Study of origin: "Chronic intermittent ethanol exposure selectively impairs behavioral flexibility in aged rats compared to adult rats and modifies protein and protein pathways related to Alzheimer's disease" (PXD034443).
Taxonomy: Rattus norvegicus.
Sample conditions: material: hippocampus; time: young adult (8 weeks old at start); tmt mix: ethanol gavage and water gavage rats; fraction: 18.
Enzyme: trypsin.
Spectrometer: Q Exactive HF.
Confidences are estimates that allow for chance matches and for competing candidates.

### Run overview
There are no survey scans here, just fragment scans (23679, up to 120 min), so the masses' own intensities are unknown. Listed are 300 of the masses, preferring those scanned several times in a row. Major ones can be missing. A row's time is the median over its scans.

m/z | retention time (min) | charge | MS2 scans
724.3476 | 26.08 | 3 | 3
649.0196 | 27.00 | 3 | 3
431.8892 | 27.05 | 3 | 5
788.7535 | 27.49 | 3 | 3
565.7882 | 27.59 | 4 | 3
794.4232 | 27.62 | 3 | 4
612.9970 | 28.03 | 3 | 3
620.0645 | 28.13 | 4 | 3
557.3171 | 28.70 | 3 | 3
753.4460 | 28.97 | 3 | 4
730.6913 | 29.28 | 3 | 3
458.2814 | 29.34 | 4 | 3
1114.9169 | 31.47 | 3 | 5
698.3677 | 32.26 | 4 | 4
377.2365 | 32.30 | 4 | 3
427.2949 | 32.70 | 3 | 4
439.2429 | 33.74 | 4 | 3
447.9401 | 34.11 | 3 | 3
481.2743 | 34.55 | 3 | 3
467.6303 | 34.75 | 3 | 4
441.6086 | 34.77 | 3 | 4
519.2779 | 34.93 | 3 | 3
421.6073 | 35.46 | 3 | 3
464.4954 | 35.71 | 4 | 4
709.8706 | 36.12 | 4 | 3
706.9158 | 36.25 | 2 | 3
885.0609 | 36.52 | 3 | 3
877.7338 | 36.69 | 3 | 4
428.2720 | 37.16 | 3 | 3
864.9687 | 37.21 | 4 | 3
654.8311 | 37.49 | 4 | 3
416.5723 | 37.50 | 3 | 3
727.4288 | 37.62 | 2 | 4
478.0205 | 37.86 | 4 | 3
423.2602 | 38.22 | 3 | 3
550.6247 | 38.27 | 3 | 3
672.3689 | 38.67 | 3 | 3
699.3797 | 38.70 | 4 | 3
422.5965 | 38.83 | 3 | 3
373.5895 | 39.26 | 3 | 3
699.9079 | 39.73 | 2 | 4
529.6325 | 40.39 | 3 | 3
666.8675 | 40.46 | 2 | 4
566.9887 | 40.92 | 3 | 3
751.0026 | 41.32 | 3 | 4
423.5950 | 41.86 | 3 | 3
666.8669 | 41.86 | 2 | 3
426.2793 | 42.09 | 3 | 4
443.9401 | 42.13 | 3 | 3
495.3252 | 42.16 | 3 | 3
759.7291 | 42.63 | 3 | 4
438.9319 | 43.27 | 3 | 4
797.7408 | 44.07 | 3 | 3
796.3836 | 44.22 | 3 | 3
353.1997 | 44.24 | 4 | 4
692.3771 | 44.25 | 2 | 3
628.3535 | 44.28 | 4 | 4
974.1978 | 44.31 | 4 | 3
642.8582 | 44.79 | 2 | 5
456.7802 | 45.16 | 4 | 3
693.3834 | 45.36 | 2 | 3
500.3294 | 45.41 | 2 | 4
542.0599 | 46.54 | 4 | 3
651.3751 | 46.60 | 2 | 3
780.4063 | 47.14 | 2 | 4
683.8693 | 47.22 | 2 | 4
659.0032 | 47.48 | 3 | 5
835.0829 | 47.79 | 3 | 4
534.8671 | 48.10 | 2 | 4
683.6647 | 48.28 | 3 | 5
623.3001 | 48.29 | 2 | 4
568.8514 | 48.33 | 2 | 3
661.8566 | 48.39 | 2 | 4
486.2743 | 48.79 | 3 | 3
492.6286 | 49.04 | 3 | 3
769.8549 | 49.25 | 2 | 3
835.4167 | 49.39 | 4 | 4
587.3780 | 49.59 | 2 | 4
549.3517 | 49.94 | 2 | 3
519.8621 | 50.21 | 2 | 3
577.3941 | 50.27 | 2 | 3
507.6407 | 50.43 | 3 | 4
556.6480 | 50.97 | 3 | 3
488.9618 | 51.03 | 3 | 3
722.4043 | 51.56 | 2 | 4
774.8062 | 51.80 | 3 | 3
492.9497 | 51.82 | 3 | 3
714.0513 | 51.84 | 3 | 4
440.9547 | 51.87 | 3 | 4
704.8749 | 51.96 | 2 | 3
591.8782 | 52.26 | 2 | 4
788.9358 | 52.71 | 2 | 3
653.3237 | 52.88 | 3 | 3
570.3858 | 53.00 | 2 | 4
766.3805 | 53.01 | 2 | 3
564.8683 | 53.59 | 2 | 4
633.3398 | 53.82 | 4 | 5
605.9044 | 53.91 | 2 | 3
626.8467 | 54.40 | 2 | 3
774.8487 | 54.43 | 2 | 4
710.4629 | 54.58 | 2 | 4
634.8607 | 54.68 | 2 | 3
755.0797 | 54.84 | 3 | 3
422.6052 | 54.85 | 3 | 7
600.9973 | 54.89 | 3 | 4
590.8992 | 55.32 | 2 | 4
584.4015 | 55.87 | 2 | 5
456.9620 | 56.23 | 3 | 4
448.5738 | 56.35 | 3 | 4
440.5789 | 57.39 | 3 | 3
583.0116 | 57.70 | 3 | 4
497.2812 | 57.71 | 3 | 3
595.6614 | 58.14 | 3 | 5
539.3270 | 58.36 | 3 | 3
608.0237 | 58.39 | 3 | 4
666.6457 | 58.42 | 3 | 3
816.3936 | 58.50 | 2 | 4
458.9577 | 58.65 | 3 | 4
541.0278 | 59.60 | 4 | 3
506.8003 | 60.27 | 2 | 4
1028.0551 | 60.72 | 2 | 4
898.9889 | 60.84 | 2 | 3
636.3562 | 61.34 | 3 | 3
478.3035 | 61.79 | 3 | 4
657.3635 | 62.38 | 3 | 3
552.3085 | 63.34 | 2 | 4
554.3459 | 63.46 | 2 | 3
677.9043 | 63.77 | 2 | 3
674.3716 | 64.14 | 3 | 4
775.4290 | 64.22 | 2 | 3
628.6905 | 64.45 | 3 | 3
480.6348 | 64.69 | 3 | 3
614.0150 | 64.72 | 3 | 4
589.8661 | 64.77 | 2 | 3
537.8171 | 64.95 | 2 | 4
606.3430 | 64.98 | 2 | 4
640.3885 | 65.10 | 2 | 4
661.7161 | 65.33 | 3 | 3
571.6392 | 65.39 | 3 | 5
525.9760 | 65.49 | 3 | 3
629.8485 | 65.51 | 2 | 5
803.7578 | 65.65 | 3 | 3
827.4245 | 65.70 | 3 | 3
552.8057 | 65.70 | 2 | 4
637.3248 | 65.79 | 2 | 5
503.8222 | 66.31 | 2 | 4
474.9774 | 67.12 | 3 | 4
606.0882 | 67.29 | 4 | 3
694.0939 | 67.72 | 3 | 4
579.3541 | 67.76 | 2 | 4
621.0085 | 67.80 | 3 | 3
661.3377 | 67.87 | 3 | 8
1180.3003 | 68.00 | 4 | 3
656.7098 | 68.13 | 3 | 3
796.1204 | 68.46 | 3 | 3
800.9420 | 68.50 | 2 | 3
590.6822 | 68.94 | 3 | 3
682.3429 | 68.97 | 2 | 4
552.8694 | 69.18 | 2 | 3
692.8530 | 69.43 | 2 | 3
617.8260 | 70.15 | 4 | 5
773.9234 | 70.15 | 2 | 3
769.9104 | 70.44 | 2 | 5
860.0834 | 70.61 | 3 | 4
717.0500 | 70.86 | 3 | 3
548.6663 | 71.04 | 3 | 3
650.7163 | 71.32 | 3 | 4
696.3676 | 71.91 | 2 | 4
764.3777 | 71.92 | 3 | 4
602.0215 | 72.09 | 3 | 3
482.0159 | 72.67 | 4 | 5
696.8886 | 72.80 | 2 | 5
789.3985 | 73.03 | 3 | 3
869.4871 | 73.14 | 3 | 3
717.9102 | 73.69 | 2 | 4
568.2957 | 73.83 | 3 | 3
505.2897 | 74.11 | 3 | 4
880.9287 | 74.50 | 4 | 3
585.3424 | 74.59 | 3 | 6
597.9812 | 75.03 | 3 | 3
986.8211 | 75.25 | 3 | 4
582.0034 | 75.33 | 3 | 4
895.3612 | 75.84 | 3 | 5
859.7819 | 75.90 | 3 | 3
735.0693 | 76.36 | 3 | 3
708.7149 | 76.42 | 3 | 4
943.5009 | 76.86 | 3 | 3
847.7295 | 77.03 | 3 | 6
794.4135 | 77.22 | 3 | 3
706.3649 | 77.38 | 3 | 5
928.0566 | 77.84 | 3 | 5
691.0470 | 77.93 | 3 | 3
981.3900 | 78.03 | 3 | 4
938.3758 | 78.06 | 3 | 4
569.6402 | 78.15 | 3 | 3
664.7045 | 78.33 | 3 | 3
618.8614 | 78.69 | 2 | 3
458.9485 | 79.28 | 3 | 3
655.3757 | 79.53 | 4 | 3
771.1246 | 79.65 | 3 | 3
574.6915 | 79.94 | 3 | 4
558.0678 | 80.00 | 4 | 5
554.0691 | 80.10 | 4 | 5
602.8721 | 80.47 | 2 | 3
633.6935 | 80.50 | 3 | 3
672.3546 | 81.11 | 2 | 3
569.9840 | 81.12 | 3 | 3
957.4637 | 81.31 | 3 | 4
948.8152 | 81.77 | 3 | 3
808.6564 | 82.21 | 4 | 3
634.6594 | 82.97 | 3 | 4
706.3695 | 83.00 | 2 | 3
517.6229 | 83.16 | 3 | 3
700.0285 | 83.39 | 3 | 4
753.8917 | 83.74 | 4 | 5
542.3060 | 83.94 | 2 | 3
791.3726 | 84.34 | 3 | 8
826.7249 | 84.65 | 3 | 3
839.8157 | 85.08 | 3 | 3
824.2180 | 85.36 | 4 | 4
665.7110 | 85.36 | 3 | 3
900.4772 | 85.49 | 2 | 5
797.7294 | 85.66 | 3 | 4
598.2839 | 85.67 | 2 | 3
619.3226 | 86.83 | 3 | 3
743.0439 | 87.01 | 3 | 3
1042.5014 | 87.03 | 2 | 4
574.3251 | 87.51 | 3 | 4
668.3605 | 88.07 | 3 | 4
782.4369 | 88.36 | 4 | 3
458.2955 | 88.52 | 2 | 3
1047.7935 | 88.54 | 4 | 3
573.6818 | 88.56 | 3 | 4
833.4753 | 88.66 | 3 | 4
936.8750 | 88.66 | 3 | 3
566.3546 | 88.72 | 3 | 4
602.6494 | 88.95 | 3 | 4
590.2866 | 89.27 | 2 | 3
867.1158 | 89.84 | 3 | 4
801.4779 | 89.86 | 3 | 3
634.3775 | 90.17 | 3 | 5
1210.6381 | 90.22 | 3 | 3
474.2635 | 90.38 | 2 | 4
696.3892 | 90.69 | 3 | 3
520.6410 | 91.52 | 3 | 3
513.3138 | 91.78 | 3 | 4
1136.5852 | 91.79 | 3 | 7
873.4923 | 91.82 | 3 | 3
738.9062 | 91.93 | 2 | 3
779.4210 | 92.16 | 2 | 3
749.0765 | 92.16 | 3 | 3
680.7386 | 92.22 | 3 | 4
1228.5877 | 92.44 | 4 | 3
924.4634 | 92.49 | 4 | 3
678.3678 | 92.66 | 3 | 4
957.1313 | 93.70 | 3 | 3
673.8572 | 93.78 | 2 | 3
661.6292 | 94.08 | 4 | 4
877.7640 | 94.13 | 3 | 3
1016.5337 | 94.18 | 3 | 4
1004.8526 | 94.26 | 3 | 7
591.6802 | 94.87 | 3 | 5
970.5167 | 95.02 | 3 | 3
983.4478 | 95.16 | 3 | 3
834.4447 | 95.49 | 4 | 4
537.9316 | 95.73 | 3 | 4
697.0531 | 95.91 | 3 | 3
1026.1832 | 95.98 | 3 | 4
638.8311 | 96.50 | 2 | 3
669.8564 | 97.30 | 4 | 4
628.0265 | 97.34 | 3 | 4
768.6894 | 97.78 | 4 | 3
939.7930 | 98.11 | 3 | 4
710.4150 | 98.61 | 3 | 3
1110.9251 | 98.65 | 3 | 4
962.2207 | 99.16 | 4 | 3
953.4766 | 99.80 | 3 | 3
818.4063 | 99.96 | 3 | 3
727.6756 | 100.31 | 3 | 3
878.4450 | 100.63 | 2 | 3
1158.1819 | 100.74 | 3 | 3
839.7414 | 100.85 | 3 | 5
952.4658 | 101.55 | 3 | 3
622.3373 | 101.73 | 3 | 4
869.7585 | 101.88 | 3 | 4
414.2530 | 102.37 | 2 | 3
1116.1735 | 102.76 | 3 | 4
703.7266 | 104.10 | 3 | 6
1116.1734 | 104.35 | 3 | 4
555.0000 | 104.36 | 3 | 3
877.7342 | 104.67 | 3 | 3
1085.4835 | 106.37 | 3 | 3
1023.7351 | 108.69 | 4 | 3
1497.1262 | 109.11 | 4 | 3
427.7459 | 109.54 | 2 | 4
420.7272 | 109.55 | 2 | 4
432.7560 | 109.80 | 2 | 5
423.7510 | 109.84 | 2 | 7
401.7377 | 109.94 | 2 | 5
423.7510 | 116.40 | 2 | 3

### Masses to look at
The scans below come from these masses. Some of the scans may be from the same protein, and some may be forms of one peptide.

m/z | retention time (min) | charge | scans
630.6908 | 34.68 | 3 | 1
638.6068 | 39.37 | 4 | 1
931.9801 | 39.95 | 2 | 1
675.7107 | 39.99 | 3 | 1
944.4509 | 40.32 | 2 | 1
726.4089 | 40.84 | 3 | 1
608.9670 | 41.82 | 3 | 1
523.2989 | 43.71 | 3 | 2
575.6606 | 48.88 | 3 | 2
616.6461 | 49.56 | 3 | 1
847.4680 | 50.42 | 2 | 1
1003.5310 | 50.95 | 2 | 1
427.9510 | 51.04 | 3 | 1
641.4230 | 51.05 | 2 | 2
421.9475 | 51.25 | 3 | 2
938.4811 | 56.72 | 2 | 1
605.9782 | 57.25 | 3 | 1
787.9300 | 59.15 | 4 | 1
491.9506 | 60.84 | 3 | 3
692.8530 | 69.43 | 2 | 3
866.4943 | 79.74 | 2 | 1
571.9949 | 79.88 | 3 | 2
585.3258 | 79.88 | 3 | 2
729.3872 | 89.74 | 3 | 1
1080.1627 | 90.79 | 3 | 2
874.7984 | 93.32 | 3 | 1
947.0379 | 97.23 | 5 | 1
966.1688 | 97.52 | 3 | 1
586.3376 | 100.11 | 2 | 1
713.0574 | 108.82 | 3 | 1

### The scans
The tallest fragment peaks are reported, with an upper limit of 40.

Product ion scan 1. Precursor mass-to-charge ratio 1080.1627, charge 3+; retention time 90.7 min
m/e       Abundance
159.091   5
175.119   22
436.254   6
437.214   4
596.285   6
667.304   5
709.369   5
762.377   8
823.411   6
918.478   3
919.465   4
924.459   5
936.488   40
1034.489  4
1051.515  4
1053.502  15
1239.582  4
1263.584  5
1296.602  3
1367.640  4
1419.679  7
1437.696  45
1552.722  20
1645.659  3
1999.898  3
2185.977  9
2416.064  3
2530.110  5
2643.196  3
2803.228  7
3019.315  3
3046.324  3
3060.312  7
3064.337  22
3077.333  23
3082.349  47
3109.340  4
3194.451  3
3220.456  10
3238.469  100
Explained peaks: 175.12 y(1) +R, 437.21 y(3) +FD, 667.30 y(5) +TE, 936.49 y(7) +IR, 1051.52 y(8) +D, 1437.70 y(12), 1552.72 y(13) +D, 1999.90 y(18), 2185.98 y(19) +W, 2530.11 y(22) +NTE, 2643.20 y(23) +I, 2803.23 y(24) +C[Carbamidomethyl], 436.25 b(1) +[TMTpro]-M, 596.29 b(2) +C[Carbamidomethyl], 709.37 b(3) +I, 823.41 b(4) +N, 924.46 b(5) +T, 1053.50 b(6) +E, 1239.58 b(7) +W, 1296.60 b(8) +G, 1367.64 b(9) +A, 2416.06 b(19), 3064.34 b(24), 918.48 y(7)-H2O, 919.47 y(7)-NH3, 1034.49 y(8)-NH3, 1419.68 y(12)-H2O, 3046.32 b(24)-H2O, 3238.47 parent, 159.09 immonium W
Putative peptide: [TMTpro]-MC[Carbamidomethyl]INTEWGAFGDDGSLEDIRTEFDR
Conf.: 0.99
From: Hexokinase-1 (Hk1, P05708)

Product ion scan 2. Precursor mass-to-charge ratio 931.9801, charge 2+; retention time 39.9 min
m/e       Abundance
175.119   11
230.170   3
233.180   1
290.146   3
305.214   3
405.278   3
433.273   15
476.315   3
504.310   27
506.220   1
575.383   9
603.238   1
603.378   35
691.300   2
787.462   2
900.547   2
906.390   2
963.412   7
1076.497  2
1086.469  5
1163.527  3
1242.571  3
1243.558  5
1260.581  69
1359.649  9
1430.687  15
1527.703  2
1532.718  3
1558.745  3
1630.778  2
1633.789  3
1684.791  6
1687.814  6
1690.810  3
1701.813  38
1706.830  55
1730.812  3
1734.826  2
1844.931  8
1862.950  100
Explained peaks: 175.12 y(1) +R, 290.15 y(2) +D, 506.22 y(4) +SE, 691.30 y(6) +AN, 906.39 y(8) +SQ, 963.41 y(9) +G, 1076.50 y(10) +I, 1163.53 y(11) +S, 1260.58 y(12) +P, 1359.65 y(13) +V, 1430.69 y(14) +A, 433.27 b(1) +[TMTpro]-Q, 504.31 b(2) +A, 603.38 b(3) +V, 787.46 b(5) +PS, 900.55 b(6) +I, 603.24 y(5)-NH3, 1242.57 y(12)-H2O, 1243.56 y(12)-NH3, 405.28 a(1), 476.32 a(2), 575.38 a(3), 1862.95 parent, 305.21 tag ion
Putative peptide: [TMTpro]-QAVPSIGSQANSEDR
Conf.: 0.99
From: Cyclin-dependent kinase inhibitor 1B (Cdkn1b, A0ABK0LCD0)

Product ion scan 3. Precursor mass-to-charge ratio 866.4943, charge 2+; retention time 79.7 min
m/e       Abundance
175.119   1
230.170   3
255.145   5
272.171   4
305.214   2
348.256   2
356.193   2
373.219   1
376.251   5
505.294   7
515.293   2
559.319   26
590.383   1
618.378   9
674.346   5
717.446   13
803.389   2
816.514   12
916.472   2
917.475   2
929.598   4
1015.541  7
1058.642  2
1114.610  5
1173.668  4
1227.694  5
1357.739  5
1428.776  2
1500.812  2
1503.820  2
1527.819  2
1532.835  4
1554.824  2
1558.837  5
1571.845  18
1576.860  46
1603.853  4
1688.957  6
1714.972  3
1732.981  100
Explained peaks: 175.12 y(1) +R, 272.17 y(2) +P, 373.22 y(3) +T, 559.32 y(5) +SV, 674.35 y(6) +D, 803.39 y(7) +E, 916.47 y(8) +I, 1015.54 y(9) +V, 1114.61 y(10) +V, 1227.69 y(11) +L, 376.25 b(1) +[TMTpro]-A, 505.29 b(2) +E, 618.38 b(3) +L, 717.45 b(4) +V, 816.51 b(5) +V, 929.60 b(6) +I, 1058.64 b(7) +E, 1173.67 b(8) +D, 255.15 y(2)-NH3, 356.19 y(3)-NH3, 348.26 a(1), 590.38 a(3), 305.21 tag ion, 917.48 y(8) isotope
Putative peptide: [TMTpro]-AELVVIEDSVTPR
Conf.: 0.99
From: Paralemmin-1 (Palm, Q920Q0)

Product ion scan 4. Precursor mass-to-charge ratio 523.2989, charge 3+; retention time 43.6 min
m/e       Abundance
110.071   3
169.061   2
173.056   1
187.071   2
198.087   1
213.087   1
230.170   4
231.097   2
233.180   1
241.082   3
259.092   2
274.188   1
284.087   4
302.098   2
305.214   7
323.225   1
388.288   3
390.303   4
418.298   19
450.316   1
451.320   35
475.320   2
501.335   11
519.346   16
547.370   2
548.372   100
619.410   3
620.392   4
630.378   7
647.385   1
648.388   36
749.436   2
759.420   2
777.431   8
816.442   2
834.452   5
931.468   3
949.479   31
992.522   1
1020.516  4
Explained peaks: 451.32 y(1) +K[TMTpro], 548.37 y(2) +P, 619.41 y(3) +A, 418.30 b(1) +[TMTpro]-L, 519.35 b(2) +T, 648.39 b(3) +E, 777.43 b(4) +E, 834.45 b(5) +G, 949.48 b(6) +D, 1020.52 b(7) +A, 501.34 b(2)-H2O, 630.38 b(3)-H2O, 759.42 b(4)-H2O, 816.44 b(5)-H2O, 931.47 b(6)-H2O, 390.30 a(1), 620.39 a(3), 749.44 a(4), 992.52 a(7), 169.06 internal EG-H2O, 173.06 internal GD, 187.07 internal EG, 213.09 internal TE-H2O, 231.10 internal TE, 241.08 internal EE-H2O, 259.09 internal EE, 284.09 internal EGD-H2O, 302.10 internal EGD, 305.21 tag ion
Putative peptide: [TMTpro]-LTEEGDAPK[TMTpro]
Conf.: 0.99
From: A-kinase anchor protein 12 (Akap12, Q5QD51)

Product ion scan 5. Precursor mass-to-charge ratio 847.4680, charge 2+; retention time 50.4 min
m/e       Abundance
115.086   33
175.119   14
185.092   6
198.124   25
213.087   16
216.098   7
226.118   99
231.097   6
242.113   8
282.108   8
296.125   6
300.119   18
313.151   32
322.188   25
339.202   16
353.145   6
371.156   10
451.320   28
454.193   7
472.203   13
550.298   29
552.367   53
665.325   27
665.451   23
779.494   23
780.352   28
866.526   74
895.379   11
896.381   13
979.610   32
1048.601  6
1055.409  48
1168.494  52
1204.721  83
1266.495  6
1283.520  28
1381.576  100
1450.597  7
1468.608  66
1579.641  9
Explained peaks: 451.32 y(1) +K[TMTpro], 552.37 y(2) +T, 665.45 y(3) +L, 779.49 y(4) +N, 866.53 y(5) +S, 979.61 y(6) +I, 1204.72 y(8) +PQ, 231.10 b(2) +ET, 213.09 b(2)-H2O, 300.12 b(3)-H2O, 371.16 b(4)-H2O, 472.20 b(5)-H2O, 339.20 internal PQI
Putative peptide: ETSATPQISNLTK[TMTpro]
Conf.: 0.99
From: CAP-Gly domain-containing linker protein 1 (Clip1, Q9JK25)

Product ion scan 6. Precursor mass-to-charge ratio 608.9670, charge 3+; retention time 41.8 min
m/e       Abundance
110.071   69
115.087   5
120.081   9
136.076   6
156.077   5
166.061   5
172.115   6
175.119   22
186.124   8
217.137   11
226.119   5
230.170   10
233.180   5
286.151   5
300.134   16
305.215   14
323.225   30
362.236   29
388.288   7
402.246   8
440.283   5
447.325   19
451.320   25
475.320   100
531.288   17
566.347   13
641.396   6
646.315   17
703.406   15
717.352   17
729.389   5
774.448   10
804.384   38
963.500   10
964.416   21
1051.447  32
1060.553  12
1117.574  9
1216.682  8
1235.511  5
Explained peaks: 175.12 y(1) +R, 402.25 y(3) +VQ, 531.29 y(4) +E, 646.32 y(5) +D, 717.35 y(6) +A, 804.38 y(7) +S, 964.42 y(8) +C[Carbamidomethyl], 1051.45 y(9) +S, 362.24 b(1) +[TMTpro]-G, 475.32 b(2) +L, 774.45 b(4) +PW[Oxidation], 286.15 y(2)-NH3, 1235.51 y(10)-H2O, 447.33 a(2), 300.13 internal PW[Oxidation], 305.22 tag ion
Putative peptide: [TMTpro]-GLPW[Oxidation]SC[Carbamidomethyl]SADEVQR
Conf.: 0.60
Alternatives: [TMTpro]-GLP[Oxidation]WSC[Carbamidomethyl]SADEVQR (confidence 0.15); anything else (confidence 0.25)
These differ only in where the modification sits.
From: Heterogeneous nuclear ribonucleoprotein H (Hnrnph1, Q8VHV7), if the peptide is right

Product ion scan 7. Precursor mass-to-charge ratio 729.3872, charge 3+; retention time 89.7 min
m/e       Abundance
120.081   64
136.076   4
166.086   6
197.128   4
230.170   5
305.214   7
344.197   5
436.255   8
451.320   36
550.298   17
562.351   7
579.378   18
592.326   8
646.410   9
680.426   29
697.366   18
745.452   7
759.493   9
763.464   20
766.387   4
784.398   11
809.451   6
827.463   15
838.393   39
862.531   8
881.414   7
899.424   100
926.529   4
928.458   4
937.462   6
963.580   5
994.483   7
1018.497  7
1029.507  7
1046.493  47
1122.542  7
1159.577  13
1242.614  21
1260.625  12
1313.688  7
Explained peaks: 451.32 y(1) +K[TMTpro], 579.38 y(2) +Q, 680.43 y(3) +T, 827.46 y(4) +M[Oxidation], 926.53 y(5) +V, 436.26 b(1) +[TMTpro]-M, 550.30 b(2) +N, 697.37 b(3) +F, 784.40 b(4) +S, 899.42 b(5) +D, 1046.49 b(6) +F, 1159.58 b(7) +L, 1260.63 b(8) +T, 562.35 y(2)-NH3, 763.46 y(4)-CH4SO, 809.45 y(4)-H2O, 862.53 y(5)-CH4SO, 963.58 y(6)-CH4SO, 766.39 b(4)-H2O, 881.41 b(5)-H2O, 1242.61 b(8)-H2O, 1018.50 a(6), 120.08 immonium F, 305.21 tag ion
Putative peptide: [TMTpro]-MNFSDFLTVM[Oxidation]TQK[TMTpro]
Conf.: 0.99
From: Centrin 2 (Cetn2, G3V9W0)
Probable second peptide in the scan: [TMTpro]-IVEIVDAITTTAQSHQR (3+, m/z 729.41): 646.41 b(3), 759.49 b(4), 928.46 y(8), 1029.51 y(9)

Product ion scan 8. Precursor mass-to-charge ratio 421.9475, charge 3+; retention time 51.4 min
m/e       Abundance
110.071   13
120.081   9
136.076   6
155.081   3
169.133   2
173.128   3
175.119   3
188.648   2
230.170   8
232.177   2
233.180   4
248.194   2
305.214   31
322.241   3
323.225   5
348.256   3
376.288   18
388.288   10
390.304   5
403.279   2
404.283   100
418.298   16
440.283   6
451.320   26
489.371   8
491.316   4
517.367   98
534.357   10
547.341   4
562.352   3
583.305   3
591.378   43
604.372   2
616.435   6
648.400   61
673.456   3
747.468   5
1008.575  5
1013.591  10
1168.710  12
Explained peaks: 451.32 y(1) +K[TMTpro], 534.36 y(2) +T[Dehydrated], 591.38 y(3) +G, 648.40 y(4) +G, 747.47 y(5) +V, 404.28 b(1) +[TMTpro]-V, 517.37 b(2) +L, 616.44 b(3) +V, 673.46 b(4) +G, 376.29 a(1), 489.37 a(2), 305.21 tag ion
Putative peptide: [TMTpro]-VLVGGT[Dehydrated]K[TMTpro]
Conf.: 0.90
From: CAP-Gly domain-containing linker protein 1 (Clip1, Q9JK25) (or a close relative)

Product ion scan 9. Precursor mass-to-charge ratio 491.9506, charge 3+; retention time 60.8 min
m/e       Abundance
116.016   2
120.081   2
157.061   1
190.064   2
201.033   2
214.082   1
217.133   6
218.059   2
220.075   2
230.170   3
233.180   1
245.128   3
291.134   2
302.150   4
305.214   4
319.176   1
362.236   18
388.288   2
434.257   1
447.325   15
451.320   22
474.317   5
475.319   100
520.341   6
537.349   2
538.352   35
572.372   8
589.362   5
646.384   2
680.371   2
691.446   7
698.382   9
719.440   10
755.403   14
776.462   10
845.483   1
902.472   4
Explained peaks: 451.32 y(1) +K[TMTpro], 538.35 y(2) +S, 698.38 y(3) +C[Carbamidomethyl], 755.40 y(4) +G, 902.47 y(5) +F, 362.24 b(1) +[TMTpro]-G, 475.32 b(2) +L, 572.37 b(3) +P, 719.44 b(4) +F, 776.46 b(5) +G, 520.34 y(2)-H2O, 680.37 y(3)-H2O, 447.33 a(2), 691.45 a(4), 190.06 internal GC[Carbamidomethyl]-CO, 217.13 internal PF-CO, 218.06 internal GC[Carbamidomethyl], 245.13 internal PF, 302.15 internal PFG, 120.08 immonium F, 305.21 tag ion
Putative peptide: [TMTpro]-GLPFGC[Carbamidomethyl]SK[TMTpro]
Conf.: 0.99
From: a variant or close relative of Heterogeneous nuclear ribonucleoprotein H (Hnrnph1, Q8VHV7)

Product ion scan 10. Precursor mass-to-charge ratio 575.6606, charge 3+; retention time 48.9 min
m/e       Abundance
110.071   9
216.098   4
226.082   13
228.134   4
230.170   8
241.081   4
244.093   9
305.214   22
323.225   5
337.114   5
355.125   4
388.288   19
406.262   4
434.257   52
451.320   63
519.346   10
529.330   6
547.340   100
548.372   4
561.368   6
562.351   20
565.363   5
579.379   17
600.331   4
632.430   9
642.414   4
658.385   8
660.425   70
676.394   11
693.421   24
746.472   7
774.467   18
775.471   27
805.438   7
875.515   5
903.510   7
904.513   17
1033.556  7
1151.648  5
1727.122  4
Explained peaks: 451.32 y(1) +K[TMTpro], 579.38 y(2) +Q, 693.42 y(3) +N, 434.26 b(1) +[TMTpro]-E, 547.34 b(2) +L, 660.43 b(3) +L, 774.47 b(4) +N, 903.51 b(5) +E, 561.37 y(2)-H2O, 562.35 y(2)-NH3, 676.39 y(3)-NH3, 805.44 y(4)-NH3, 529.33 b(2)-H2O, 642.41 b(3)-H2O, 406.26 a(1), 519.35 a(2), 632.43 a(3), 746.47 a(4), 875.52 a(5), 216.10 internal NE-CO, 226.08 internal NE-H2O, 228.13 internal LN, 244.09 internal NE, 305.21 tag ion
Putative peptide: [TMTpro]-ELLNEENQK[TMTpro]
Conf.: 0.99
From: CAP-Gly domain-containing linker protein 1 (Clip1, Q9JK25)

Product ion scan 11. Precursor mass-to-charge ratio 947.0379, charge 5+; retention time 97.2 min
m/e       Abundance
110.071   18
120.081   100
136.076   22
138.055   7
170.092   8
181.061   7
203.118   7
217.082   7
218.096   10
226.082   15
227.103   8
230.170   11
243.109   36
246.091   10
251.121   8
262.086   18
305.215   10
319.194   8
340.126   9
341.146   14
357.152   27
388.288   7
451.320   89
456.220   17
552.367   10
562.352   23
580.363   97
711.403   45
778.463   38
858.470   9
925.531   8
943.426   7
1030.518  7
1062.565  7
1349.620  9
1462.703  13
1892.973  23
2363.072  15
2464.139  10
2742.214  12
Explained peaks: 451.32 y(1) +K[TMTpro], 580.36 y(2) +E, 711.40 y(3) +M, 858.47 y(4) +F, 1030.52 y(6) +GD, 243.11 b(2) +NQ, 357.15 b(3) +N, 456.22 b(4) +V, 562.35 y(2)-H2O, 226.08 b(2)-NH3, 340.13 b(3)-NH3, 217.08 internal ES, 227.10 internal PE, 341.15 internal PEN, 110.07 immonium H, 120.08 immonium F, 136.08 immonium Y, 305.22 tag ion
Putative peptide: NQNVSMESEIYDTPENIVHGSGTQLFDHVADC[Carbamidomethyl]LGDFMEK[TMTpro]
Conf.: 0.60
Alternatives: anything else (confidence 0.40)
From: Hexokinase-1 (Hk1, P05708), if the peptide is right

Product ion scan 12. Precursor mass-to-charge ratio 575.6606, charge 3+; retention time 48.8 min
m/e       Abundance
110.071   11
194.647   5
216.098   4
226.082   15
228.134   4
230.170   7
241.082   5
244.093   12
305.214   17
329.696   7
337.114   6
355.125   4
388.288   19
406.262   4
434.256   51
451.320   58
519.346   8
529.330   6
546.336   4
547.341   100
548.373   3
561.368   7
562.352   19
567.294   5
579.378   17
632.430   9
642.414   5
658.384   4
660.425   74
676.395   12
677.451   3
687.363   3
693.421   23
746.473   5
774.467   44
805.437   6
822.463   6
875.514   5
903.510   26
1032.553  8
The same precursor as scan 10 and at about the same time. Recurring here: scan 10's b(1), b(2), b(3), b(4), b(5), y(1), y(2) and y(3).
Explained peaks: 451.32 y(1) +K[TMTpro], 579.38 y(2) +Q, 693.42 y(3) +N, 822.46 y(4) +E, 434.26 b(1) +[TMTpro]-E, 547.34 b(2) +L, 660.43 b(3) +L, 774.47 b(4) +N, 903.51 b(5) +E, 1032.55 b(6) +E, 561.37 y(2)-H2O, 562.35 y(2)-NH3, 676.40 y(3)-NH3, 805.44 y(4)-NH3, 529.33 b(2)-H2O, 642.41 b(3)-H2O, 406.26 a(1), 519.35 a(2), 632.43 a(3), 746.47 a(4), 875.51 a(5), 216.10 internal NE-CO, 226.08 internal NE-H2O, 228.13 internal LN, 244.09 internal NE, 305.21 tag ion
Putative peptide: [TMTpro]-ELLNEENQK[TMTpro]
Conf.: 0.99
From: CAP-Gly domain-containing linker protein 1 (Clip1, Q9JK25)

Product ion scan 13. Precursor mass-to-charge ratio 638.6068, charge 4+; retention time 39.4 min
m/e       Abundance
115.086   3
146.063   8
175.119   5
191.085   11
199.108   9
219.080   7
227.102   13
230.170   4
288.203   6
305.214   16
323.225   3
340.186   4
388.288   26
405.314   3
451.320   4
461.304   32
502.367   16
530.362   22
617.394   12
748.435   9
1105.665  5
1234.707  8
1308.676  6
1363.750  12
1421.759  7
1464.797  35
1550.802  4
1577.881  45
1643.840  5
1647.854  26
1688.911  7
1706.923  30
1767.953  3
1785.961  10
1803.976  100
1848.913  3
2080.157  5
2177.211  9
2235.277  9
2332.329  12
Explained peaks: 175.12 y(1) +R, 288.20 y(2) +I, 1105.67 y(6), 1234.71 y(7) +E, 1363.75 y(8) +E, 1464.80 y(9) +T, 1577.88 y(10) +L, 1706.92 y(11) +E, 1803.98 y(12) +P, 219.08 b(2) +MS, 748.44 b(4) +PK[TMTpro], 1688.91 y(11)-H2O, 1785.96 y(12)-H2O, 191.09 a(2), 199.11 internal PE-CO, 227.10 internal PE, 340.19 internal PEL, 502.37 internal PK[TMTpro]-CO, 530.36 internal PK[TMTpro], 617.39 internal SPK[TMTpro], 305.21 tag ion
Putative peptide: MSPK[TMTpro]PELTEEQK[TMTpro]QEIR
Conf.: 0.99
From: Centrin 2 (Cetn2, G3V9W0)

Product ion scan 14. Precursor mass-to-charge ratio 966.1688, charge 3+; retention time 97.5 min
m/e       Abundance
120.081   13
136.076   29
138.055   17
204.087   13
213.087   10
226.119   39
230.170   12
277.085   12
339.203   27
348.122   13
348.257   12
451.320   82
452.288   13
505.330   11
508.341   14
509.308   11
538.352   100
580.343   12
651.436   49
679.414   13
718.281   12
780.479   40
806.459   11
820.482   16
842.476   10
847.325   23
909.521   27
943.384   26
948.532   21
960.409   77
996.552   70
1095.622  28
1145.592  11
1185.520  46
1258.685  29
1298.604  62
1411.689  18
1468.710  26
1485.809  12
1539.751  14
Explained peaks: 451.32 y(1) +K[TMTpro], 538.35 y(2) +S, 651.44 y(3) +L, 780.48 y(4) +E, 909.52 y(5) +E, 996.55 y(6) +S, 1095.62 y(7) +V, 1258.69 y(8) +Y, 1485.81 y(11) +GAV, 277.09 b(2) +M[Oxidation]E, 348.12 b(3) +A, 718.28 b(7), 847.33 b(8) +E, 960.41 b(9) +L, 1185.52 b(11) +PQ, 1298.60 b(12) +L, 1411.69 b(13) +L, 1468.71 b(14) +G, 1539.75 b(15) +A, 213.09 b(2)-CH4SO, 943.38 b(9)-NH3, 226.12 internal PQ, 339.20 internal LPQ, 452.29 internal LPQL, 509.31 internal PQLLG, 580.34 internal PQLLGA, 136.08 immonium Y
Putative peptide: M[Oxidation]EAQGNAELPQLLGAVYVSEELSK[TMTpro]
Conf.: 0.99
From: A-kinase anchor protein 12 (Akap12, Q5QD51)

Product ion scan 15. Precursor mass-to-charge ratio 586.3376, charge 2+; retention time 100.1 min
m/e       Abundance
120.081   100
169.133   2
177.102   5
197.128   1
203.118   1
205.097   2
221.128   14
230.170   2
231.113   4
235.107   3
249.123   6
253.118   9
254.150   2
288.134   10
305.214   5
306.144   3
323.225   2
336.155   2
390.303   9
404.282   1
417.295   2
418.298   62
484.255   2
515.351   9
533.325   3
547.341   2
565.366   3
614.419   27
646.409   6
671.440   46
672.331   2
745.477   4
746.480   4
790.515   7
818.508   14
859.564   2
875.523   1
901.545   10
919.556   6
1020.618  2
Explained peaks: 253.12 y(2) +FS, 418.30 b(1) +[TMTpro]-L, 515.35 b(2) +P, 614.42 b(3) +V, 671.44 b(4) +G, 818.51 b(5) +F, 919.56 b(6) +T, 235.11 y(2)-H2O, 336.16 y(3)-H2O, 901.55 b(6)-H2O, 390.30 a(1), 790.52 a(5), 169.13 internal PV-CO, 177.10 internal GF-CO, 197.13 internal PV, 205.10 internal GF, 221.13 internal FT-CO, 231.11 internal FT-H2O, 249.12 internal FT, 254.15 internal PVG, 288.13 internal GFT-H2O, 306.14 internal GFT, 120.08 immonium F, 305.21 tag ion
Putative peptide: [TMTpro]-LPVGFTFS
Conf.: 0.99
From: Hexokinase-1 (Hk1, P05708)

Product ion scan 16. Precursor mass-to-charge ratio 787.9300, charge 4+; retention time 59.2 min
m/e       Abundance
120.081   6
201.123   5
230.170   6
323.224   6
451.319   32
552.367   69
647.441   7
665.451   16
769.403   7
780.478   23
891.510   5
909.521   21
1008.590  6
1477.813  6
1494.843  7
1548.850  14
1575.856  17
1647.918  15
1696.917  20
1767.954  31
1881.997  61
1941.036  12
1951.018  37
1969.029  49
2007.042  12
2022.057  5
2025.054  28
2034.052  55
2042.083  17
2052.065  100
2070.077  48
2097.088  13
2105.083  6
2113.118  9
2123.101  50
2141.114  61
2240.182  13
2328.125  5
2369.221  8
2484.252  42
Explained peaks: 451.32 y(1) +K[TMTpro], 552.37 y(2) +T, 665.45 y(3) +I, 780.48 y(4) +D, 909.52 y(5) +E, 1008.59 y(6) +V, 1494.84 b(7), 1696.92 b(9) +MA, 1767.95 b(10) +A, 1882.00 b(11) +N, 1969.03 b(12) +S, 2070.08 b(13) +T, 2141.11 b(14) +A, 2240.18 b(15) +V, 2369.22 b(16) +E, 2484.25 b(17) +D, 647.44 y(3)-H2O, 891.51 y(5)-H2O, 1477.81 b(7)-NH3, 1951.02 b(12)-H2O, 2052.07 b(13)-H2O, 2123.10 b(14)-H2O, 1941.04 a(12), 2042.08 a(13), 2113.12 a(14)
Putative peptide: [TMTpro]-EK[TMTpro]DRVEEMAANSTAVEDITK[TMTpro]
Conf.: 0.99
From: A-kinase anchor protein 12 (Akap12, Q5QD51)

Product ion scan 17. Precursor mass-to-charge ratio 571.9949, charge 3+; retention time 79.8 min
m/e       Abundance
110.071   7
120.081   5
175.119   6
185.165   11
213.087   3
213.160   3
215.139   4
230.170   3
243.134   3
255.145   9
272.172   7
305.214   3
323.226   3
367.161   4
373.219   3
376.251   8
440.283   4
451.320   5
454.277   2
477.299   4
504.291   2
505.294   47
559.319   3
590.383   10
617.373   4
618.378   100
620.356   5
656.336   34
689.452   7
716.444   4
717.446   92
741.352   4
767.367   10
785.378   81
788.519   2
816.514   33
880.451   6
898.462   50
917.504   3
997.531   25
Against scan 3, the neutral mass is about 18.01 Da lighter. Shared peaks include that scan's b(2), b(3), b(4), b(5), y(1), y(2), y(3) and y(5). Moved by the same mass: that scan's y(6) to 656.34, y(7) to 785.38, y(8) to 898.46, y(9) to 997.53.
Explained peaks: 175.12 y(1) +R, 272.17 y(2) +P, 373.22 y(3) +T, 559.32 y(5) +SV, 656.34 y(6) +D[Dehydrated], 785.38 y(7) +E, 898.46 y(8) +I, 997.53 y(9) +V, 376.25 b(1) +[TMTpro]-A, 505.29 b(2) +E, 618.38 b(3) +L, 717.45 b(4) +V, 816.51 b(5) +V, 255.15 y(2)-NH3, 454.28 y(4)-H2O, 767.37 y(7)-H2O, 880.45 y(8)-H2O, 477.30 a(2), 590.38 a(3), 689.45 a(4), 788.52 a(5), 185.17 internal LV-CO, 213.16 internal LV, 215.14 internal EL-CO, 243.13 internal EL, 305.21 tag ion
Putative peptide: [TMTpro]-AELVVIED[Dehydrated]SVTPR
Conf.: 0.80
Alternatives: [TMTpro]-AELVVIEDS[Dehydrated]VTPR (confidence 0.05); anything else (confidence 0.15)
These differ only in where the modification sits.
From: Paralemmin-1 (Palm, Q920Q0)

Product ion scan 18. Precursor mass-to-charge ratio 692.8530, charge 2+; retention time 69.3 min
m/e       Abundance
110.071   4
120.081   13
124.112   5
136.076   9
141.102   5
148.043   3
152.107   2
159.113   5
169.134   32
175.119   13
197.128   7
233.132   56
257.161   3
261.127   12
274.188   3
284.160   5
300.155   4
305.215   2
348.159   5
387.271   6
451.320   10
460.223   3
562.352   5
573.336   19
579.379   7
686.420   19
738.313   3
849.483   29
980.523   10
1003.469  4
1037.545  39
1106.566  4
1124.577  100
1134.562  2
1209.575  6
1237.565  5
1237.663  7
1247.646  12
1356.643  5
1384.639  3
Explained peaks: 175.12 y(1) +R, 274.19 y(2) +V, 387.27 y(3) +I, 573.34 y(5) +GE, 686.42 y(6) +L, 849.48 y(7) +Y, 980.52 y(8) +M, 1037.55 y(9) +G, 1124.58 y(10) +S, 1237.66 y(11) +I, 261.13 b(2) +M[Oxidation]I, 348.16 b(3) +S, 257.16 y(2)-NH3, 1106.57 y(10)-H2O, 197.13 b(2)-CH4SO, 284.16 b(3)-CH4SO, 233.13 a(2), 300.16 internal LGE, 136.08 immonium Y
Putative peptide: M[Oxidation]ISGMYLGEIVR
Conf.: 0.99
From: Hexokinase-1 (Hk1, P05708) (or a close relative)

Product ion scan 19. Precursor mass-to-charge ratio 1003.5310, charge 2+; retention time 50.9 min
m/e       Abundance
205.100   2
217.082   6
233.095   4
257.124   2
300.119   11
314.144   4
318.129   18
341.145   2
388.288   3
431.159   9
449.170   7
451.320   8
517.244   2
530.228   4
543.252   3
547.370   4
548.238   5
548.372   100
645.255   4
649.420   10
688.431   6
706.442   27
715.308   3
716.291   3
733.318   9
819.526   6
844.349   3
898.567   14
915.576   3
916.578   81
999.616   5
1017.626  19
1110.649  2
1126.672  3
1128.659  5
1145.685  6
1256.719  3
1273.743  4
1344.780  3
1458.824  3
Explained peaks: 451.32 y(1) +K[TMTpro], 548.37 y(2) +P, 649.42 y(3) +T, 706.44 y(4) +G, 819.53 y(5) +L, 916.58 y(6) +P, 1017.63 y(7) +T, 1145.69 y(8) +Q, 1273.74 y(9) +Q, 1344.78 y(10) +A, 1458.82 y(11) +N, 217.08 b(2) +SE, 318.13 b(3) +T, 449.17 b(4) +M, 548.24 b(5) +V, 733.32 b(7) +NA, 688.43 y(4)-H2O, 898.57 y(6)-H2O, 999.62 y(7)-H2O, 1128.66 y(8)-NH3, 1256.72 y(9)-NH3, 300.12 b(3)-H2O, 431.16 b(4)-H2O, 530.23 b(5)-H2O, 645.26 b(6)-NH3, 715.31 b(7)-H2O, 716.29 b(7)-NH3, 844.35 b(8)-NH3, 205.10 internal TM-CO, 233.10 internal TM, 257.12 internal QQ, 314.14 internal NAQ
Putative peptide: SETMVNAQQTPLGTPK[TMTpro]
Conf.: 0.99
From: Paralemmin-1 (Palm, Q920Q0)

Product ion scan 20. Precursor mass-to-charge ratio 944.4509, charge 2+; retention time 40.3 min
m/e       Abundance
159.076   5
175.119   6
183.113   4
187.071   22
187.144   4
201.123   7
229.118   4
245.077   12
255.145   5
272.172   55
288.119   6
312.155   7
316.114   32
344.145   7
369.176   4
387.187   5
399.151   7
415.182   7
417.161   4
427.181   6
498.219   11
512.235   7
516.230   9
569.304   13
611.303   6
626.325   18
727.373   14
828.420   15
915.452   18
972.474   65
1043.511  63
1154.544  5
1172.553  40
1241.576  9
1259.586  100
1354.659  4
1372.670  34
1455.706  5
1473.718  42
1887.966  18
Explained peaks: 175.12 y(1) +R, 272.17 y(2) +P, 569.30 y(5) +PAE, 626.33 y(6) +G, 727.37 y(7) +T, 828.42 y(8) +T, 915.45 y(9) +S, 972.47 y(10) +G, 1043.51 y(11) +A, 1172.55 y(12) +E, 1259.59 y(13) +S, 1372.67 y(14) +L, 1473.72 y(15) +T, 187.07 b(2) +AD, 316.11 b(3) +E, 415.18 b(4) +V, 516.23 b(5) +T, 255.15 y(2)-NH3, 1154.54 y(12)-H2O, 1241.58 y(13)-H2O, 1354.66 y(14)-H2O, 1455.71 y(15)-H2O, 498.22 b(5)-H2O, 611.30 b(6)-H2O, 159.08 a(2), 288.12 a(3), 387.19 a(4), 183.11 internal VT-H2O, 201.12 internal VT, 229.12 internal EV, 245.08 internal DE, 344.15 internal DEV
Putative peptide: ADEVTLSEAGSTTGPAEPR
Conf.: 0.99
From: Paralemmin-1 (Palm, Q920Q0)

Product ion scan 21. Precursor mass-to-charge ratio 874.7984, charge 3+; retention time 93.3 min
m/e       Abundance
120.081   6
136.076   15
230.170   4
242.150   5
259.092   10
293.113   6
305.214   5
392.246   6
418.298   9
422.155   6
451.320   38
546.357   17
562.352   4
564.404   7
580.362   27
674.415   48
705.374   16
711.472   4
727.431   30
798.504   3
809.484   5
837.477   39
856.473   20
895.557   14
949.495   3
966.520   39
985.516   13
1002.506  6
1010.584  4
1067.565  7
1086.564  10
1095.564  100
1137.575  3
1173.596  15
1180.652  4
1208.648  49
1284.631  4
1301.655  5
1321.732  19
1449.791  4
Explained peaks: 451.32 y(1) +K[TMTpro], 580.36 y(2) +E, 727.43 y(3) +F, 856.47 y(4) +E, 985.52 y(5) +E, 1086.56 y(6) +T, 1173.60 y(7) +S, 1301.66 y(8) +Q, 418.30 b(1) +[TMTpro]-L, 546.36 b(2) +Q, 674.42 b(3) +Q, 837.48 b(4) +Y, 966.52 b(5) +E, 1095.56 b(6) +E, 1208.65 b(7) +I, 1321.73 b(8) +I, 1449.79 b(9) +Q, 562.35 y(2)-H2O, 1284.63 y(8)-NH3, 949.50 b(5)-NH3, 809.48 a(4), 1067.57 a(6), 1180.65 a(7), 242.15 internal IQ, 259.09 internal EE, 293.11 internal YE, 422.16 internal YEE, 120.08 immonium F, 136.08 immonium Y, 305.21 tag ion
Putative peptide: [TMTpro]-LQQYEEIIQSTEEFEK[TMTpro]
Conf.: 0.99
From: Centromere/kinetochore protein zw10 homolog (Zw10, Q4V8C2)

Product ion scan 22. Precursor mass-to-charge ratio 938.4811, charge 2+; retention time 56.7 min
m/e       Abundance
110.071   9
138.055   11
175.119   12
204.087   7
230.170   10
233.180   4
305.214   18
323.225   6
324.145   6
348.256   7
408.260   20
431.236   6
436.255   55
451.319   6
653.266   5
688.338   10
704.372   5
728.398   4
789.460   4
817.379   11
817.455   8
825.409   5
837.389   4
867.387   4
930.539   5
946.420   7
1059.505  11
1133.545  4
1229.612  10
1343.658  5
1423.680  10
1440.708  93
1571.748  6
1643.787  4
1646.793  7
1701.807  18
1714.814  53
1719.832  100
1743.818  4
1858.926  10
Explained peaks: 175.12 y(1) +R, 431.24 y(3) +QQ, 688.34 y(5) +QE, 817.38 y(6) +E, 946.42 y(7) +E, 1059.51 y(8) +L, 1229.61 y(10) +GI, 1343.66 y(11) +N, 1440.71 y(12) +P, 436.26 b(1) +[TMTpro]-M, 704.37 b(4) +PNG, 817.46 b(5) +I, 930.54 b(6) +L, 1423.68 y(12)-NH3, 408.26 a(1), 789.46 a(5), 305.21 tag ion
Putative peptide: [TMTpro]-MPNGILEEQEQQR
Conf.: 0.99
From: Receptor-type tyrosine-protein phosphatase epsilon (Ptpre, B2GV87)

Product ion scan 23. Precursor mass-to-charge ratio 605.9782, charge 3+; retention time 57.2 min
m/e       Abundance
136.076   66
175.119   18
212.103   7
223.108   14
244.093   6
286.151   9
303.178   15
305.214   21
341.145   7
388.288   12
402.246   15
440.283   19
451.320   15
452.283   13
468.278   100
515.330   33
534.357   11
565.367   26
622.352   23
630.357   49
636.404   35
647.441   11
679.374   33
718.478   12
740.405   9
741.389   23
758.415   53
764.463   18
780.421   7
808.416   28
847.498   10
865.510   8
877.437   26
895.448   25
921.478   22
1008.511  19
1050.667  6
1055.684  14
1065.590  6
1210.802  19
Explained peaks: 175.12 y(1) +R, 303.18 y(2) +Q, 402.25 y(3) +V, 515.33 y(4) +L, 630.36 y(5) +D, 758.42 y(6) +Q, 921.48 y(7) +Y, 1008.51 y(8) +S, 468.28 b(1) +[TMTpro]-Y, 622.35 b(3) +PG, 679.37 b(4) +G, 808.42 b(5) +E, 895.45 b(6) +S, 286.15 y(2)-NH3, 740.41 y(6)-H2O, 741.39 y(6)-NH3, 877.44 b(6)-H2O, 440.28 a(1), 780.42 a(5), 212.10 internal PGG, 244.09 internal QD, 341.15 internal PGGE, 136.08 immonium Y, 305.21 tag ion
Putative peptide: [TMTpro]-YPGGESYQDLVQR
Conf.: 0.99
From: 6-phosphofructo-2-kinase/fructose-2,6-bisphosphatase 2 (Pfkfb2, Q9JJH5)

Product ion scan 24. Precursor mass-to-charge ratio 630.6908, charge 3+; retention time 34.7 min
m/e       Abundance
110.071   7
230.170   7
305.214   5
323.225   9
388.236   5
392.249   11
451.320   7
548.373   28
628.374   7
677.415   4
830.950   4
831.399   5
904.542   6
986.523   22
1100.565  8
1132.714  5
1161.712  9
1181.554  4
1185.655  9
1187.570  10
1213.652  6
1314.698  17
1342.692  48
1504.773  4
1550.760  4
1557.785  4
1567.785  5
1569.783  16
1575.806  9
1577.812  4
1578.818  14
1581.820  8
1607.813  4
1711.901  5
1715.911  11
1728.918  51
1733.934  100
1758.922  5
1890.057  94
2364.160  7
Explained peaks: 451.32 y(1) +K[TMTpro], 548.37 y(2) +P, 677.42 y(3) +E, 904.54 y(5) +NI, 392.25 b(1) +[TMTpro]-S, 986.52 b(6), 1100.57 b(7) +N, 1213.65 b(8) +I, 1342.69 b(9) +E, 628.37 b(3)-NH3, 1185.66 a(8), 1314.70 a(9), 1890.06 parent, 305.21 tag ion
Putative peptide: [TMTpro]-SPRPEDNIEPK[TMTpro]
Conf.: 0.99
From: Protein Shroom2 (Shroom2, Q7TP36)

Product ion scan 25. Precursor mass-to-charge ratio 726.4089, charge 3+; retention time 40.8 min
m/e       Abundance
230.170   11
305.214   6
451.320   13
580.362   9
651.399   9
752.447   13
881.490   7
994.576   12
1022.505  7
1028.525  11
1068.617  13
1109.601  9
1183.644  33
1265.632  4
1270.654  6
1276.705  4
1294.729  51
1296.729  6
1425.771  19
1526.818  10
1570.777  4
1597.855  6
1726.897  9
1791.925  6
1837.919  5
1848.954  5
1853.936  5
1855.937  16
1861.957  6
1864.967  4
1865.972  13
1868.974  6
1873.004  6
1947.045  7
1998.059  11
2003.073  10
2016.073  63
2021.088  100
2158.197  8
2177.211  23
Explained peaks: 451.32 y(1) +K[TMTpro], 580.36 y(2) +E, 651.40 y(3) +A, 752.45 y(4) +T, 881.49 y(5) +E, 994.58 y(6) +L, 1109.60 y(7) +D, 1068.62 b(4), 1183.64 b(5) +D, 1296.73 b(6) +L, 1425.77 b(7) +E, 1526.82 b(8) +T, 1597.86 b(9) +A, 1726.90 b(10) +E, 2177.21 parent, 305.21 tag ion
Putative peptide: [TMTpro]-SK[TMTpro]EDDLETAEK[TMTpro]
Conf.: 0.99
From: A-kinase anchor protein 12 (Akap12, Q5QD51)

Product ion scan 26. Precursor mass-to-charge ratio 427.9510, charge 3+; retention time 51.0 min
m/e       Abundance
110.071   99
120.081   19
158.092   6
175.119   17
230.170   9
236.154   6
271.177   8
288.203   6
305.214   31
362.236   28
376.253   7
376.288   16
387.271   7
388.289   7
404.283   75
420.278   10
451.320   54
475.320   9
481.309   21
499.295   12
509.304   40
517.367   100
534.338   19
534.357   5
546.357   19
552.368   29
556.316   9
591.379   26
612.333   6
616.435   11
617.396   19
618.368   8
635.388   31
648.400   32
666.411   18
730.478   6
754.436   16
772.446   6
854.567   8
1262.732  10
Against scan 8, the neutral mass is about 18.01 Da heavier. The peaks in common include scan 8's b(1), b(2), b(3) and y(1). Moved by the same mass: that scan's y(2) to 552.37, y(4) to 666.41.
Explained peaks: 451.32 y(1) +K[TMTpro], 552.37 y(2) +T, 666.41 y(4) +GG, 404.28 b(1) +[TMTpro]-V, 517.37 b(2) +L, 616.44 b(3) +V, 730.48 b(5) +GG, 534.36 y(2)-H2O, 591.38 y(3)-H2O, 648.40 y(4)-H2O, 376.29 a(1), 305.21 tag ion
Putative peptide: [TMTpro]-VLVGGTK[TMTpro]
Conf.: 0.95
From: CAP-Gly domain-containing linker protein 1 (Clip1, Q9JK25) (or a close relative)

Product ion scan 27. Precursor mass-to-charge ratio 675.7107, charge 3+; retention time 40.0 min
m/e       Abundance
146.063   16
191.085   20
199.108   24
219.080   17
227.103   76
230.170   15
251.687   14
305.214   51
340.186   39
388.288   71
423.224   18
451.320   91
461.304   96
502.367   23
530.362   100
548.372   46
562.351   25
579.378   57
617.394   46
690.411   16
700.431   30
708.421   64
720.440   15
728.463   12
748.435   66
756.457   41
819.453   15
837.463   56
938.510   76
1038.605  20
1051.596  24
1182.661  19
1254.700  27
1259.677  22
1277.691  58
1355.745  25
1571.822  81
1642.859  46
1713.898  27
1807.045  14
Compared with scan 13, this peptide measures about 526.29 Da lighter. Shared peaks include scan 13's b(2) and b(4). Shifted by that mass: that scan's y(6) to 579.38 (y(2) here), y(7) to 708.42 (y(3) here), y(8) to 837.46 (y(4) here), y(9) to 938.51 (y(5) here), y(10) to 1051.60 (y(6) here).
Explained peaks: 451.32 y(1) +K[TMTpro], 579.38 y(2) +Q, 708.42 y(3) +E, 837.46 y(4) +E, 938.51 y(5) +T, 1051.60 y(6) +L, 1277.69 y(8) +PE, 1807.05 y(10) +PK[TMTpro], 219.08 b(2) +MS, 748.44 b(4) +PK[TMTpro], 562.35 y(2)-NH3, 690.41 y(3)-H2O, 819.45 y(4)-H2O, 1259.68 y(8)-H2O, 191.09 a(2), 720.44 a(4), 340.19 internal PEL, 617.39 internal SPK[TMTpro], 756.46 internal PK[TMTpro]PE, 305.21 tag ion
Putative peptide: MSPK[TMTpro]PELTEEQK[TMTpro]
Conf.: 0.99
From: Centrin 2 (Cetn2, G3V9W0)

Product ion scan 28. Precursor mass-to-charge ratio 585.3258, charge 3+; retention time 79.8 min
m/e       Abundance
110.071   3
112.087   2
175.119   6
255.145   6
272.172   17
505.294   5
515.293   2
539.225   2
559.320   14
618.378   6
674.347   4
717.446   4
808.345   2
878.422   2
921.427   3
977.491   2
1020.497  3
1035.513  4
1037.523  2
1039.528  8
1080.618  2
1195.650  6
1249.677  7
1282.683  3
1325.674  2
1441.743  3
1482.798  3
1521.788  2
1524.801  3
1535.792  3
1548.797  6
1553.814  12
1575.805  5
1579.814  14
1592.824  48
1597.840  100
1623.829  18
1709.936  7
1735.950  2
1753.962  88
Relative to scan 3, this peptide measures about 21.98 Da heavier. Shared peaks include that scan's b(2), b(3), b(4), y(1), y(2), y(5) and y(6). Moved by the same mass: scan 3's b(7) to 1080.62, b(8) to 1195.65, y(9) to 1037.52, y(11) to 1249.68.
Explained peaks: 175.12 y(1) +R, 272.17 y(2) +P, 559.32 y(5) +SVT, 674.35 y(6) +D, 1037.52 y(9) +VIE[Cation:Na], 1249.68 y(11) +LV, 505.29 b(2) +[TMTpro]-AE, 618.38 b(3) +L, 717.45 b(4) +V, 1080.62 b(7) +VIE[Cation:Na], 1195.65 b(8) +D, 1282.68 b(9) +S, 1482.80 b(11) +VT, 255.15 y(2)-NH3, 808.35 y(7)-NH3, 921.43 y(8)-NH3, 1020.50 y(9)-NH3, 1753.96 parent, 112.09 immonium R-NH3
Putative peptide: [TMTpro]-AELVVIEDSVTPR with a sodium ion in place of a proton (+21.982 Da) (unlocalised)
Conf.: 0.90
From: Paralemmin-1 (Palm, Q920Q0)

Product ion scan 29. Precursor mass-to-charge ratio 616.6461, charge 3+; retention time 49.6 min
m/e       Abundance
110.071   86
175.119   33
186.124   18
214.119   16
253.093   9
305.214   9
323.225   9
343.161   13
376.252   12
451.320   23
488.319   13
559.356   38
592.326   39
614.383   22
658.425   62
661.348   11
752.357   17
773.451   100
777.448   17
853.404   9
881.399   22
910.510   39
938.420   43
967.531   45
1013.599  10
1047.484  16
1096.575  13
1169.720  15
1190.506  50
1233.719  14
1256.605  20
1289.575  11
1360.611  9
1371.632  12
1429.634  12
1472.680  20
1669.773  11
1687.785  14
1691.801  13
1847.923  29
Explained peaks: 175.12 y(1) +R, 488.32 y(4) +SLL, 559.36 y(5) +A, 658.43 y(6) +V, 773.45 y(7) +D, 910.51 y(8) +H, 967.53 y(9) +G, 1096.58 y(10) +E, 1256.61 y(11) +C[Carbamidomethyl], 1371.63 y(12) +D, 1472.68 y(13) +T, 376.25 b(1) +[TMTpro]-A, 592.33 b(3) +TD, 752.36 b(4) +C[Carbamidomethyl], 881.40 b(5) +E, 938.42 b(6) +G, 1190.51 b(8) +HD, 1289.58 b(9) +V, 1360.61 b(10) +A, 1429.63 b(11)-H2O, 853.40 a(5), 1847.92 parent, 253.09 internal HD, 110.07 immonium H, 305.21 tag ion
Putative peptide: [TMTpro]-ATDC[Carbamidomethyl]EGHDVASLLR
Conf.: 0.99
From: Hexokinase-1 (Hk1, P05708)

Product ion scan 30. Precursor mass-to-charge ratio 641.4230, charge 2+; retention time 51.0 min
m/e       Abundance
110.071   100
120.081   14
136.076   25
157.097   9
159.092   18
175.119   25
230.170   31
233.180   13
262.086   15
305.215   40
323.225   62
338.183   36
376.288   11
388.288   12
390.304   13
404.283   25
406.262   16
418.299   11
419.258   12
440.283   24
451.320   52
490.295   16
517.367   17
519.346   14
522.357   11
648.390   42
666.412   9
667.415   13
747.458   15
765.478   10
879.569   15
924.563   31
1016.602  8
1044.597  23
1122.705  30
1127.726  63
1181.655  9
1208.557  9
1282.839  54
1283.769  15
Same neutral mass as scan 26, at another charge and at about the same time. The peaks in common include that scan's b(1), b(2), y(1) and y(4).
Explained peaks: 451.32 y(1) +K[TMTpro], 666.41 y(4) +GGT, 765.48 y(5) +V, 404.28 b(1) +[TMTpro]-V, 517.37 b(2) +L, 376.29 a(1), 305.22 tag ion
Putative peptide: [TMTpro]-VLVGGTK[TMTpro]
Conf.: 0.95
From: CAP-Gly domain-containing linker protein 1 (Clip1, Q9JK25) (or a close relative)

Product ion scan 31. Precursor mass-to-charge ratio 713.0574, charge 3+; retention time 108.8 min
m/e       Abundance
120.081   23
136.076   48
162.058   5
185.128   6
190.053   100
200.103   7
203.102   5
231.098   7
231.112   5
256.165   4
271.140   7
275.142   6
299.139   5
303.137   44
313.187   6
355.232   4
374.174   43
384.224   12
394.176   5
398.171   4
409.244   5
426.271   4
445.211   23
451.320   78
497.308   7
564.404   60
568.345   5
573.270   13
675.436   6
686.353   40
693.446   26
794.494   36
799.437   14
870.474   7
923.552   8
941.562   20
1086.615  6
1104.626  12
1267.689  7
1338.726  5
Explained peaks: 451.32 y(1) +K[TMTpro], 564.40 y(2) +L, 693.45 y(3) +E, 794.49 y(4) +T, 941.56 y(5) +F, 1104.63 y(6) +Y, 1267.69 y(7) +Y, 1338.73 y(8) +A, 190.05 b(1) +[Acetyl]-M[Oxidation], 303.14 b(2) +I, 374.17 b(3) +A, 445.21 b(4) +A, 573.27 b(5) +Q, 686.35 b(6) +L, 799.44 b(7) +L, 870.47 b(8) +A, 675.44 y(3)-H2O, 923.55 y(5)-H2O, 1086.62 y(6)-H2O, 162.06 a(1), 275.14 a(2), 185.13 internal IA, 200.10 internal AQ, 203.10 internal TE-CO, 231.10 internal TE, 256.17 internal IAA, 271.14 internal AAQ, 313.19 internal AQL, 355.23 internal QLL, 384.22 internal IAAQ, 398.17 internal AYY, 426.27 internal AQLL, 120.08 immonium F, 136.08 immonium Y
Putative peptide: [Acetyl]-M[Oxidation]IAAQLLAYYFTELK[TMTpro]
Conf.: 0.99
From: Hexokinase-1 (Hk1, P05708)

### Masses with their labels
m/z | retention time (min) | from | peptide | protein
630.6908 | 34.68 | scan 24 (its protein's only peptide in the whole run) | [TMTpro]-SPRPEDNIEPK[TMTpro] | Shroom2 (rests on one peptide)
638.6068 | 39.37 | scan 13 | MSPK[TMTpro]PELTEEQK[TMTpro]QEIR | Cetn2
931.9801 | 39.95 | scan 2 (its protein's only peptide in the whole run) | [TMTpro]-QAVPSIGSQANSEDR | Cdkn1b (rests on one peptide)
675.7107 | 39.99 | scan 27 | MSPK[TMTpro]PELTEEQK[TMTpro] | Cetn2
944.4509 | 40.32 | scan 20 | ADEVTLSEAGSTTGPAEPR | Palm
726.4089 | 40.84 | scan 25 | [TMTpro]-SK[TMTpro]EDDLETAEK[TMTpro] | Akap12
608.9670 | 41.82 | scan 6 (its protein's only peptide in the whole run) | [TMTpro]-GLPW[Oxidation]SC[Carbamidomethyl]SADEVQR (uncertain) | Hnrnph1, if the peptide is right (rests on one peptide)
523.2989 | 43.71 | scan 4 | [TMTpro]-LTEEGDAPK[TMTpro] | Akap12
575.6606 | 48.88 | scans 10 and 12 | [TMTpro]-ELLNEENQK[TMTpro] | Clip1
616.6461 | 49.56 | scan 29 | [TMTpro]-ATDC[Carbamidomethyl]EGHDVASLLR | Hk1
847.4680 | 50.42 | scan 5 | ETSATPQISNLTK[TMTpro] | Clip1
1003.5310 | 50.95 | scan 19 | SETMVNAQQTPLGTPK[TMTpro] | Palm
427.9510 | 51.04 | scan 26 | [TMTpro]-VLVGGTK[TMTpro] | Clip1 (or a close relative)
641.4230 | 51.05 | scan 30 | [TMTpro]-VLVGGTK[TMTpro] | Clip1 (or a close relative)
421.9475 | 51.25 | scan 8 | [TMTpro]-VLVGGT[Dehydrated]K[TMTpro] | Clip1 (or a close relative)
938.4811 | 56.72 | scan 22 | [TMTpro]-MPNGILEEQEQQR | Ptpre
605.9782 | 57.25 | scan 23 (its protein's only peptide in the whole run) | [TMTpro]-YPGGESYQDLVQR | Pfkfb2 (rests on one peptide)
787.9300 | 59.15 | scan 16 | [TMTpro]-EK[TMTpro]DRVEEMAANSTAVEDITK[TMTpro] | Akap12
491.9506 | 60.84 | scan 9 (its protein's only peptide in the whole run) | [TMTpro]-GLPFGC[Carbamidomethyl]SK[TMTpro] | a variant or close relative of Hnrnph1 (rests on one peptide)
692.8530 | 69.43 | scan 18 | M[Oxidation]ISGMYLGEIVR | Hk1 (or a close relative)
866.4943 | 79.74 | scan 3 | [TMTpro]-AELVVIEDSVTPR | Palm
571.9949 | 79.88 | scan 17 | [TMTpro]-AELVVIED[Dehydrated]SVTPR (site uncertain) | Palm
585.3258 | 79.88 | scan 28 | [TMTpro]-AELVVIEDSVTPR with a sodium ion in place of a proton (+21.982 Da); the site is not settled | Palm
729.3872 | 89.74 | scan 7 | [TMTpro]-MNFSDFLTVM[Oxidation]TQK[TMTpro] | Cetn2
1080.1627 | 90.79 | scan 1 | [TMTpro]-MC[Carbamidomethyl]INTEWGAFGDDGSLEDIRTEFDR | Hk1
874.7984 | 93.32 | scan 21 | [TMTpro]-LQQYEEIIQSTEEFEK[TMTpro] | Zw10
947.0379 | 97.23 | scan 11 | NQNVSMESEIYDTPENIVHGSGTQLFDHVADC[Carbamidomethyl]LGDFMEK[TMTpro] (uncertain) | Hk1, if the peptide is right
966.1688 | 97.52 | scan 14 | M[Oxidation]EAQGNAELPQLLGAVYVSEELSK[TMTpro] | Akap12
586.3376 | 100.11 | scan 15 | [TMTpro]-LPVGFTFS | Hk1
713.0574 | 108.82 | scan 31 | [Acetyl]-M[Oxidation]IAAQLLAYYFTELK[TMTpro] | Hk1

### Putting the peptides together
- Scans 1, 15, 18, 29 and 31: 5 peptides of Hexokinase-1 (Hk1, P05708). These scans cover residues 1-15, 148-155, 255-279, 625-638 and 744-755 of its 918 residues. 1 of the peptides could also come from a close relative. Scan 11 may belong here too.
- Scans 3, 17, 19, 20 and 28: 3 peptides of Paralemmin-1 (Palm, Q920Q0). These scans cover residues 132-147, 238-256 and 325-337 of its 383 residues.
- Scans 4, 14, 16 and 25: 4 peptides of A-kinase anchor protein 12 (Akap12, Q5QD51). These scans cover residues 99-118, 304-314, 843-866 and 1645-1653 of its 1687 residues.
- Scans 5, 8, 10, 12, 26 and 30: 3 peptides of CAP-Gly domain-containing linker protein 1 (Clip1, Q9JK25). These scans cover residues 177-189, 217-223 and 1015-1023 of its 1320 residues. 1 of the peptides could also come from a close relative.
- Scans 7, 13 and 27: 3 peptides of Centrin 2 (Cetn2, G3V9W0). These scans cover residues 182-197 and 247-259 of its 335 residues.